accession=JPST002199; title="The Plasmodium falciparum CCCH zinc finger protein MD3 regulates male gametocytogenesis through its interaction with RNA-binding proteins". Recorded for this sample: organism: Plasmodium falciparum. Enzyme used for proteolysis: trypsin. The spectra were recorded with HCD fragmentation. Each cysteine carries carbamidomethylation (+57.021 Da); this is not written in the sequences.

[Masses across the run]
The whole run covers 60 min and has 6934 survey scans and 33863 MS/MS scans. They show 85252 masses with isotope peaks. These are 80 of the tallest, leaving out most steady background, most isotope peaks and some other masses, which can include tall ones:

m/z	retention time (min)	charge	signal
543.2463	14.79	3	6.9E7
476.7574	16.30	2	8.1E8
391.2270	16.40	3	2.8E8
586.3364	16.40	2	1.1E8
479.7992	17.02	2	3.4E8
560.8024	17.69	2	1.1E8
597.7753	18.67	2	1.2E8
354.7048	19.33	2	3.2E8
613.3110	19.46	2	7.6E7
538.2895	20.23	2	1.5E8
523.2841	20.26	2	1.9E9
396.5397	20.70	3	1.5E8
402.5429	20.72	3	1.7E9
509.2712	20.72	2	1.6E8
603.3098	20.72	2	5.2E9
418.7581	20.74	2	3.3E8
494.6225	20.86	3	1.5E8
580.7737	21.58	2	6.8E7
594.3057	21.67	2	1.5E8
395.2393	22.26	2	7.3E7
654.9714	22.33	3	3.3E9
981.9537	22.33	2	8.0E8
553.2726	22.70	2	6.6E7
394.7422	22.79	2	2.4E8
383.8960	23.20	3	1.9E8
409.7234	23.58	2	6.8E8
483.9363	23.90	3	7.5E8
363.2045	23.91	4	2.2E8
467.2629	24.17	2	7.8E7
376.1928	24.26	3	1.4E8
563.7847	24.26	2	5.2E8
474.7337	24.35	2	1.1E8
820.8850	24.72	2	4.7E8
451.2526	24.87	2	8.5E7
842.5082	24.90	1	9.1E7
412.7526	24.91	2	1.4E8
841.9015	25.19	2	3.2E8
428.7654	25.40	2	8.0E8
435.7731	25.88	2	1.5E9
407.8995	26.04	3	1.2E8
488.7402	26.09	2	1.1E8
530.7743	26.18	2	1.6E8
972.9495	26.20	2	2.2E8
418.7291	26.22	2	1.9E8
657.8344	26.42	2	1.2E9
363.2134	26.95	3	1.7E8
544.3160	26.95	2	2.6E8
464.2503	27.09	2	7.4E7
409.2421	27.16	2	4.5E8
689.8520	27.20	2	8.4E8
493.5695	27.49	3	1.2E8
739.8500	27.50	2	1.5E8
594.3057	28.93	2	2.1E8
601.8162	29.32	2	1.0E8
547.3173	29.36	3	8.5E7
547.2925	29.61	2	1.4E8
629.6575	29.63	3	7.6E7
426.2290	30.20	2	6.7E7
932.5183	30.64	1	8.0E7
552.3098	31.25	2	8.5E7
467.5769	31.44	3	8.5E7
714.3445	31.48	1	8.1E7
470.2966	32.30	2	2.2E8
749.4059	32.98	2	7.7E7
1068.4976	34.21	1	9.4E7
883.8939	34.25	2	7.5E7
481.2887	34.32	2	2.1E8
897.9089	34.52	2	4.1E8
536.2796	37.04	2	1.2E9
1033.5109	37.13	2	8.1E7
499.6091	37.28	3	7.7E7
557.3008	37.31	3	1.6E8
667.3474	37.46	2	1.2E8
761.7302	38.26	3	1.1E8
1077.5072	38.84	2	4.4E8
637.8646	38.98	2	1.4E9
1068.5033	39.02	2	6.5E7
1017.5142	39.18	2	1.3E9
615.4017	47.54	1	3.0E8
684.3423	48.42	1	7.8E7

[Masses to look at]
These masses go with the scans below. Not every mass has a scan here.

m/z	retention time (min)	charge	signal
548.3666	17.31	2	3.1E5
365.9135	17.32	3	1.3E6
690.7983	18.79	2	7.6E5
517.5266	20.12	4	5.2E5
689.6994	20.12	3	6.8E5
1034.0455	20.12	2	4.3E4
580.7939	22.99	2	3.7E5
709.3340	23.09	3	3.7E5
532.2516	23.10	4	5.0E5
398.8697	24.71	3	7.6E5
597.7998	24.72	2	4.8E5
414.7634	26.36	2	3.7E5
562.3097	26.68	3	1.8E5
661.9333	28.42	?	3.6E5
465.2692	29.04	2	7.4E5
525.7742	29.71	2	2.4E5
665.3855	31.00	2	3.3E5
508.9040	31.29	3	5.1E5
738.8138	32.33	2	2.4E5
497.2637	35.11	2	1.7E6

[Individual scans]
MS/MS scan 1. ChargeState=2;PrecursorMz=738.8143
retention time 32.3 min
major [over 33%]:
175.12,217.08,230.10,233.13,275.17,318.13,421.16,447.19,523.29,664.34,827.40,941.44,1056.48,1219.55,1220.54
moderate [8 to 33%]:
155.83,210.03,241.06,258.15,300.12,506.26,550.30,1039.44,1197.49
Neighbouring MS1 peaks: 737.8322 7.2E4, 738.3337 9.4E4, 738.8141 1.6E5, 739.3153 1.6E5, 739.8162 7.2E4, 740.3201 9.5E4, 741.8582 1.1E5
Assignment: CPYDNYNIFDR (prob. 99%)
Annotation: y1+ at 175.12, a2+ at 230.10, b3+ at 421.16, y4+ at 550.30, y5+ at 664.34, y6+ at 827.40, y7+ at 941.44, y8-NH3+ at 1039.44, y8+ at 1056.48, y9+ at 1219.55

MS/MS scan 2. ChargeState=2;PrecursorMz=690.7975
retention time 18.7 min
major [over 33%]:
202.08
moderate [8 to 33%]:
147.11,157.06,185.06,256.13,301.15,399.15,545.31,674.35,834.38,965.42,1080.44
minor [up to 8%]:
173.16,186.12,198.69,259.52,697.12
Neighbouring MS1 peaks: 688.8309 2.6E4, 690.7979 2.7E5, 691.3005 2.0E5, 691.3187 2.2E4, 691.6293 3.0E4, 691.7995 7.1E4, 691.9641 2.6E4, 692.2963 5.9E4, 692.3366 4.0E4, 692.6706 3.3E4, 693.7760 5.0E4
Assignment: SNVDMCEGNNIK (prob. 99%)
Annotation: y1+ at 147.11, b2-NH3+ at 185.06, b2+ at 202.08, b3+ at 301.15, b4-NH3+ at 399.15, y5+ at 545.31, y6+ at 674.35, y7+ at 834.38, y8+ at 965.42, y9+ at 1080.44

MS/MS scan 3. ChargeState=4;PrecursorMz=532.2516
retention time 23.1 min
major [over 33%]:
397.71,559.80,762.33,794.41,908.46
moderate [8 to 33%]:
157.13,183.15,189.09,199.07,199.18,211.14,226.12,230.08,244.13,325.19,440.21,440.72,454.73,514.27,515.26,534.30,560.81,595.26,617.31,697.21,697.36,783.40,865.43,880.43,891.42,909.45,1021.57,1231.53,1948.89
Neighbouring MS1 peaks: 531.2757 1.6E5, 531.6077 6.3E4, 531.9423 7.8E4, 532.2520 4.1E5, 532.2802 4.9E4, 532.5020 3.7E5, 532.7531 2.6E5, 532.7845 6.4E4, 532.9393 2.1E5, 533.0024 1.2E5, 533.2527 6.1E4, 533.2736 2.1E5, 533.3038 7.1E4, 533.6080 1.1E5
Assignment: KDTSTNDMDPLNPYGSSKR (prob. 99%)
Annotation: PL-CO internal at 183.15, TS internal at 189.09, PL internal at 211.14, b2-H2O+ at 226.12, ND internal at 230.08, b2+ at 244.13, PLN internal at 325.19, y7++ at 397.71, y8++ at 454.73, y5+ at 534.30, y10++ at 559.80, y6+ at 697.36, b7+ at 762.33, y7+ at 794.41, y16++ at 891.42, y8+ at 908.46

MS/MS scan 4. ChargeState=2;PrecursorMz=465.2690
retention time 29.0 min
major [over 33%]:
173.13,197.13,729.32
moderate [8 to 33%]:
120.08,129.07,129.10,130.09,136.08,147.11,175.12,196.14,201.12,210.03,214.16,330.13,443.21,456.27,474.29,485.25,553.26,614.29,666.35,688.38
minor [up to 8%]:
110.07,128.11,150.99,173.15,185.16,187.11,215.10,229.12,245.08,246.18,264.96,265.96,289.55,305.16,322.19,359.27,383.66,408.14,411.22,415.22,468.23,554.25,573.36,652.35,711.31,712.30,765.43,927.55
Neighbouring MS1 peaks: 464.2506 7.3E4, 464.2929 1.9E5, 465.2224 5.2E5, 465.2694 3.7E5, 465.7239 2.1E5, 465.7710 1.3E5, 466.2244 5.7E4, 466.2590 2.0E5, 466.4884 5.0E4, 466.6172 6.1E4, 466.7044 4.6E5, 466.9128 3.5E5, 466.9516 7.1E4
Assignment: QIDVDLVK (prob. 99%)
Annotation: y1-H2O+ at 129.10, y1-NH3+ at 130.09, y1+ at 147.11, a2+ at 214.16, y2+ at 246.18, DVD internal at 330.13, y3+ at 359.27, IDVD internal at 443.21, precursor-H2O++ at 456.27, y4+ at 474.29, b5-H2O+ at 553.26, b5-NH3+ at 554.25, y5+ at 573.36, b6-H2O+ at 666.35, y6+ at 688.38

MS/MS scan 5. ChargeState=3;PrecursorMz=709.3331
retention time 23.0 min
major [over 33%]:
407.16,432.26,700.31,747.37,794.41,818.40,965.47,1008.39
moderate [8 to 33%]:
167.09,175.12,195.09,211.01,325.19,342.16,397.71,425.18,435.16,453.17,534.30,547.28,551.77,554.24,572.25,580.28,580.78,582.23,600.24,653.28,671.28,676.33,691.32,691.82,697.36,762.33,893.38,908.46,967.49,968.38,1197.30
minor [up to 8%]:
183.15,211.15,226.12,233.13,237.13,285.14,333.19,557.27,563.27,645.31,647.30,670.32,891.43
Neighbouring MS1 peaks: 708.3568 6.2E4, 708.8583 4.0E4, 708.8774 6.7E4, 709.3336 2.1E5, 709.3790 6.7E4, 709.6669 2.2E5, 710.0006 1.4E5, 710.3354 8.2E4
The same neutral mass as scan 3, in a different charge state and at about the same time. The peaks in common include that scan's b7+, y5+, y6+, y7+, y7++ and y8+.
Assignment: KDTSTNDMDPLNPYGSSKR (prob. 99%)
Annotation: y1+ at 175.12, b2-H2O+ at 226.12, PLN internal at 325.19, y7++ at 397.71, y5+ at 534.30, b6+ at 647.30, y6+ at 697.36, b7+ at 762.33, y7+ at 794.41, y8-NH3+ at 891.43, y8+ at 908.46, b9+ at 1008.39

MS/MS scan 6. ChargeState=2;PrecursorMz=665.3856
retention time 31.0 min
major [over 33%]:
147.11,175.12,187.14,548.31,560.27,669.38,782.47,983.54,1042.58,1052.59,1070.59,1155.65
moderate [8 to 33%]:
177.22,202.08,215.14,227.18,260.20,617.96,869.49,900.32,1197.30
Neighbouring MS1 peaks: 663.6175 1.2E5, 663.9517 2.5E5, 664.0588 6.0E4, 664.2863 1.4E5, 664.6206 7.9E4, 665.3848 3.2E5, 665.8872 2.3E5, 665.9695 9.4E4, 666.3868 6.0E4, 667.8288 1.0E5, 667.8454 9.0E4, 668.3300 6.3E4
Assignment: NRWVLISNSIK (prob. 99%)
Annotation: y1+ at 147.11, SN internal at 202.08, LI internal at 227.18, y2+ at 260.20, y5+ at 548.31, b5+ at 669.38, b6+ at 782.47, b7+ at 869.49, b8+ at 983.54, y9-NH3+ at 1042.58, b9+ at 1070.59

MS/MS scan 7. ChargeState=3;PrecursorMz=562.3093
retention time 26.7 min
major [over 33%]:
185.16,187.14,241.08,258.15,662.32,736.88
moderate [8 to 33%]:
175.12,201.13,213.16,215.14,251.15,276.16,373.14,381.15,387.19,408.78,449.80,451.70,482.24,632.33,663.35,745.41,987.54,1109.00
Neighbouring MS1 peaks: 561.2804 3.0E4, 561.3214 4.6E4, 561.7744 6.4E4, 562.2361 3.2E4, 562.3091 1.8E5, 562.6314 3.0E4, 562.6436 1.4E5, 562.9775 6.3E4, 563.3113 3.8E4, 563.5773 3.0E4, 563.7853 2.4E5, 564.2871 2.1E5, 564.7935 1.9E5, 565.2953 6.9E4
Assignment: VLEENINKIDIQEK (prob. 90%)
Annotation: a2+ at 185.16, b2+ at 213.16, y2-H2O+ at 258.15, y2+ at 276.16, EEN internal at 373.14, y3-NH3+ at 387.19, y5+ at 632.33, y11-H2O++ at 663.35, y12++ at 736.88, y6+ at 745.41, y8+ at 987.54

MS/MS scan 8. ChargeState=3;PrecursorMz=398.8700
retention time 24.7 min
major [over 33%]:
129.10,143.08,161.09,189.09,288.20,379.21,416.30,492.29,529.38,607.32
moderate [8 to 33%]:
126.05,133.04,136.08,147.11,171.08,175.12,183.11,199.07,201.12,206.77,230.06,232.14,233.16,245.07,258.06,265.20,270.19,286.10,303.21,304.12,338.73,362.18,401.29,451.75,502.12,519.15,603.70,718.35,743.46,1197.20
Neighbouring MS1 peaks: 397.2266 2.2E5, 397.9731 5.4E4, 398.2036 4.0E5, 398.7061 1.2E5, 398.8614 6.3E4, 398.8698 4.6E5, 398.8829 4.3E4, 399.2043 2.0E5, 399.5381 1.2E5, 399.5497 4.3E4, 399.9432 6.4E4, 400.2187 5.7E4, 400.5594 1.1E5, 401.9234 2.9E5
Assignment: CNEDFLLRK (prob. 99%)
Annotation: y1-H2O+ at 129.10, a1+ at 133.04, y1+ at 147.11, b2-NH3+ at 258.06, y4++ at 265.20, y2+ at 303.21, y5++ at 338.73, y3+ at 416.30, b4-NH3+ at 502.12, b4+ at 519.15, y4+ at 529.38

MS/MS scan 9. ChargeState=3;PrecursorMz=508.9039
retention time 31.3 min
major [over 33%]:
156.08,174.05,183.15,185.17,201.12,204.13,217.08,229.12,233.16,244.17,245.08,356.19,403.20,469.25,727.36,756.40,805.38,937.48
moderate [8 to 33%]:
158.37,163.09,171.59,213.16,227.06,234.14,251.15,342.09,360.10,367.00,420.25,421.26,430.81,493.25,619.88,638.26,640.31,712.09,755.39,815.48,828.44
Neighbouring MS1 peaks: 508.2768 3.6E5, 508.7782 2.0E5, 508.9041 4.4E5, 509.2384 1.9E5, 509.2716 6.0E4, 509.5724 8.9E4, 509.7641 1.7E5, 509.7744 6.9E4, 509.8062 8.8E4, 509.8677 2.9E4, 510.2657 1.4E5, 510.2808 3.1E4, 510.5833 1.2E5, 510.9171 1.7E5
Assignment: IDEDDPLSFHSLH (prob. 99%)
Annotation: y1+ at 156.08, a2+ at 201.12, b2+ at 229.12, y2-H2O+ at 251.15, DED-H2O internal at 342.09, y3+ at 356.19, DED internal at 360.10, y8++ at 469.25, y4+ at 493.25, y5+ at 640.31, y6+ at 727.36, y8+ at 937.48

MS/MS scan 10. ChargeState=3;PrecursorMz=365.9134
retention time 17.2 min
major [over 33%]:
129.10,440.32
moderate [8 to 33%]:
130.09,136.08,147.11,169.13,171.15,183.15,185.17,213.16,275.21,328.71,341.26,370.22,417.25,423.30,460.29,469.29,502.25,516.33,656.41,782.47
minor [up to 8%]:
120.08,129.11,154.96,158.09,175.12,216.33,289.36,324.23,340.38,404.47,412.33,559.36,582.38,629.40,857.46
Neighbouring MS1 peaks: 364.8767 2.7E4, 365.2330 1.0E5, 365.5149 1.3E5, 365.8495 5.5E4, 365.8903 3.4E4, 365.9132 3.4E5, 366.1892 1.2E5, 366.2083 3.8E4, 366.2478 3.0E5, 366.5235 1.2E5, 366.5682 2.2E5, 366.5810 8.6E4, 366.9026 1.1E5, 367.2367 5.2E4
Assignment: KVLVPVNAKK (prob. 99%)
Annotation: y1-H2O+ at 129.10, y1-NH3+ at 130.09, y1+ at 147.11, y2+ at 275.21, b3-NH3+ at 324.23, y6++ at 328.71, b3+ at 341.26, a4+ at 412.33, b4-NH3+ at 423.30, b4+ at 440.32, y4+ at 460.29, y5+ at 559.36, y6+ at 656.41
Looks chimeric with: RGVGVLVNKR (3+), giving y1+ at 175.12, b4+ at 370.22, y3+ at 417.25, b5+ at 469.29, y4+ at 516.33, b6+ at 582.38

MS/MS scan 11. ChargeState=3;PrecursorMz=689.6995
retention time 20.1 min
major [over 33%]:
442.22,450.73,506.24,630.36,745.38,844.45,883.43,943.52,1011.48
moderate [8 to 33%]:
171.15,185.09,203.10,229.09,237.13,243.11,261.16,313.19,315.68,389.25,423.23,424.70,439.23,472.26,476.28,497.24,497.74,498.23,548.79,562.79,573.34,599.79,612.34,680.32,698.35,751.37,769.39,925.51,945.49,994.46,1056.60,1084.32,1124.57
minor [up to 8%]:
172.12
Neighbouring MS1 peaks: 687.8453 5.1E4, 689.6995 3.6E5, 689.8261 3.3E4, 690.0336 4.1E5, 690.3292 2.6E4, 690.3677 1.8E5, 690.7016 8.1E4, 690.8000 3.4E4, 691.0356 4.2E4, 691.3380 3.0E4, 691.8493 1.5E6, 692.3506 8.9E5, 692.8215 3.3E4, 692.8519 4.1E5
Assignment: TTVHASTANQLVVDGPSKGGK (prob. 99%)
Annotation: b2-H2O+ at 185.09, b2+ at 203.10, NQ internal at 243.11, y3+ at 261.16, PSK internal at 313.19, y7++ at 315.68, y4+ at 389.25, b4+ at 439.23, b9++ at 442.22, y10++ at 472.26, y5+ at 476.28, b10-H2O++ at 497.24, b10++ at 506.24, b11++ at 562.79, y6+ at 573.34, y7-H2O+ at 612.34, y7+ at 630.36, b7+ at 698.35, y8+ at 745.38, b8-H2O+ at 751.37, b8+ at 769.39, y9+ at 844.45, b9+ at 883.43, y10-H2O+ at 925.51, y10+ at 943.52, b10-NH3+ at 994.46, b10+ at 1011.48, y11+ at 1056.60, b11+ at 1124.57

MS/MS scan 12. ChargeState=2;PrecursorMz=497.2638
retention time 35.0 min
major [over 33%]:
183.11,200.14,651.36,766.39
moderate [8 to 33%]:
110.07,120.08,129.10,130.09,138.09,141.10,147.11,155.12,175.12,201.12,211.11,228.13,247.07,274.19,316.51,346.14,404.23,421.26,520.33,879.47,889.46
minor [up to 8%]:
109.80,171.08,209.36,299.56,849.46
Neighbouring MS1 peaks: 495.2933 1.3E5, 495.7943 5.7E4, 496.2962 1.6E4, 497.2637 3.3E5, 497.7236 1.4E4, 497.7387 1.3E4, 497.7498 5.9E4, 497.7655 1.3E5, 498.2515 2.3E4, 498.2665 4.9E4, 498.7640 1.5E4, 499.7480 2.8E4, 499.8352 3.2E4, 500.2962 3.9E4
Assignment: NLDMVFVR (prob. 99%)
Annotation: immonium F at 120.08, y1+ at 175.12, a2+ at 200.14, b2-NH3+ at 211.11, b2+ at 228.13, DM internal at 247.07, y2+ at 274.19, DMV internal at 346.14, y3-NH3+ at 404.23, y3+ at 421.26, y4+ at 520.33, y5+ at 651.36, y6+ at 766.39, y7+ at 879.47

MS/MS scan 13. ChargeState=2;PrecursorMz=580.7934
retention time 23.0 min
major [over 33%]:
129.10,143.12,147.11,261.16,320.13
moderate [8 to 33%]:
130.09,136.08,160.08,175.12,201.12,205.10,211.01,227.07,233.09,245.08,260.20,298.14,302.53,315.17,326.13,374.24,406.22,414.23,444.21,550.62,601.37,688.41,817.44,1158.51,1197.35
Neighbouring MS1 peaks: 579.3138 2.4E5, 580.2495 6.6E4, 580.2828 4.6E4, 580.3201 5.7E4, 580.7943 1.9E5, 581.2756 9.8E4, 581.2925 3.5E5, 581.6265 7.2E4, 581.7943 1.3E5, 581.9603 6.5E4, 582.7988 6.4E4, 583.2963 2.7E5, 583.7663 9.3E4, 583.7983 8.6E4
Assignment: EDVESNLINK (prob. 99%)
Annotation: y1-H2O+ at 129.10, y1-NH3+ at 130.09, y1+ at 147.11, b2-H2O+ at 227.07, b2+ at 245.08, y2+ at 261.16, SNL internal at 315.17, b3-H2O+ at 326.13, y3+ at 374.24, ESNL internal at 444.21, y5+ at 601.37, y6+ at 688.41, y7+ at 817.44

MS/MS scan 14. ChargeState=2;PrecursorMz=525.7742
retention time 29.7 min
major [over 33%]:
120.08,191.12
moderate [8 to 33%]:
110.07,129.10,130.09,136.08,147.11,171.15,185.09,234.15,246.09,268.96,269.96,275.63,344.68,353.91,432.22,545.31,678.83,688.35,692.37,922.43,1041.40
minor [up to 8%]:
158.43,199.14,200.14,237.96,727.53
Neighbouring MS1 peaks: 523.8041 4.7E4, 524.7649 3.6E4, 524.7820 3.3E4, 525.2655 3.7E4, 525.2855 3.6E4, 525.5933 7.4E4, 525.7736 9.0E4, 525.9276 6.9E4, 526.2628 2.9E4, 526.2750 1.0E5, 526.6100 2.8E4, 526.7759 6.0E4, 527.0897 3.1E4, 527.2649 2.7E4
Assignment: MNIFINGNK (prob. 99%)
Annotation: immonium F at 120.08, y1-H2O+ at 129.10, y1-NH3+ at 130.09, y1+ at 147.11, b2+ at 246.09, y4+ at 432.22, y5+ at 545.31, y6+ at 692.37

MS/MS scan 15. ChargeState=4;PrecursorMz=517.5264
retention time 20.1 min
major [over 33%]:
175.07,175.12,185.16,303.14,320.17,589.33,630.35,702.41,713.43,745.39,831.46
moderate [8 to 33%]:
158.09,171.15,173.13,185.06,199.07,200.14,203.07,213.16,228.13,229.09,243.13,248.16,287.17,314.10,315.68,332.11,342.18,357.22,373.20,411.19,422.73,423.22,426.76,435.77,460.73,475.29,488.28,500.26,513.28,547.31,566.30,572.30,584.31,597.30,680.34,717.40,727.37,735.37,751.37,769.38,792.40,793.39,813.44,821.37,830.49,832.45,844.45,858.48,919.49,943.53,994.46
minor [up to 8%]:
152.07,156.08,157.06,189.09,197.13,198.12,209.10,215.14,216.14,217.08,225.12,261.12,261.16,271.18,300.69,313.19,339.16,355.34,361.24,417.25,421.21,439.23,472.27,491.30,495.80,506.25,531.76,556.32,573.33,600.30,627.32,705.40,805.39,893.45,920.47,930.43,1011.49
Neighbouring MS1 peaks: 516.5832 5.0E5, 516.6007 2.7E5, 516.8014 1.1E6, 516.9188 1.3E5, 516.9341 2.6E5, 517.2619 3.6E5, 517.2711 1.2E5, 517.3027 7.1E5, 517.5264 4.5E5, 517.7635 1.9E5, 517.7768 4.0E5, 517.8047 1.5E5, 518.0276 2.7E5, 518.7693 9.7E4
Same neutral mass as scan 11, in a different charge state and at about the same time. Shared peaks include that scan's y3+, y6+, y7+, y7++, y8+, y9+, y10+ and y10++.
Assignment: TTVHASTANQLVVDGPSKGGK (prob. 99%)
Annotation: y3+ at 261.16, y6++ at 287.17, y7++ at 315.68, y8++ at 373.20, b4-H2O+ at 421.21, y9++ at 422.73, b4+ at 439.23, y10++ at 472.27, b10++ at 506.25, precursor-NH3++++ at 513.28, y6+ at 573.33, y12-NH3++ at 584.31, b6+ at 597.30, y7+ at 630.35, b7-H2O+ at 680.34, y8-H2O+ at 727.37, y8+ at 745.39, b8-H2O+ at 751.37, b8+ at 769.38, y9+ at 844.45, y10+ at 943.53, b10-NH3+ at 994.46, b10+ at 1011.49

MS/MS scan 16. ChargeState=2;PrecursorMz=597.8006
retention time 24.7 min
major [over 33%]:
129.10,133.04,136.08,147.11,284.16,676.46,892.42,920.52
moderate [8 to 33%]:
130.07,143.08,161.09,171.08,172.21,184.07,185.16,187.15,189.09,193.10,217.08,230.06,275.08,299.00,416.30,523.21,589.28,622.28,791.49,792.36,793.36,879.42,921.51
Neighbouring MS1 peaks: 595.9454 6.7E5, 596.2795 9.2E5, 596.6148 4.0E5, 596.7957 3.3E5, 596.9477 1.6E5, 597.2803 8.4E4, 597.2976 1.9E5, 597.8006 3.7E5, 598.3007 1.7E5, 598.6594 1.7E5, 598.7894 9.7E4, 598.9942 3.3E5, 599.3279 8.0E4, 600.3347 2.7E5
Assignment: CNEDFLLRK (prob. 99%)
Annotation: y1-H2O+ at 129.10, a1+ at 133.04, y1+ at 147.11, b2+ at 275.08, y3+ at 416.30, precursor-NH3++ at 589.28, y5+ at 676.46, y6+ at 791.49, y7+ at 920.52

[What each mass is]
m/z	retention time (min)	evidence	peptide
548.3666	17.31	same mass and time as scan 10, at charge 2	KVLVPVNAKK
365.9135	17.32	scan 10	KVLVPVNAKK
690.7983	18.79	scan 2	SNVDMCEGNNIK
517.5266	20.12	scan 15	TTVHASTANQLVVDGPSKGGK
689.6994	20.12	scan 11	TTVHASTANQLVVDGPSKGGK
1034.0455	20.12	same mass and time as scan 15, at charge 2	TTVHASTANQLVVDGPSKGGK
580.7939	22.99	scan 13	EDVESNLINK
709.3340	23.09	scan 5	KDTSTNDMDPLNPYGSSKR
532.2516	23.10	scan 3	KDTSTNDMDPLNPYGSSKR
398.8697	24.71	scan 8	CNEDFLLRK
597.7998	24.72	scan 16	CNEDFLLRK
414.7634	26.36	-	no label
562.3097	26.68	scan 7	VLEENINKIDIQEK
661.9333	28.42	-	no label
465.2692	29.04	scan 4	QIDVDLVK
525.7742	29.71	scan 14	MNIFINGNK
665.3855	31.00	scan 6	NRWVLISNSIK
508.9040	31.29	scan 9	IDEDDPLSFHSLH
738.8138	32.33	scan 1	CPYDNYNIFDR
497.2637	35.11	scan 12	NLDMVFVR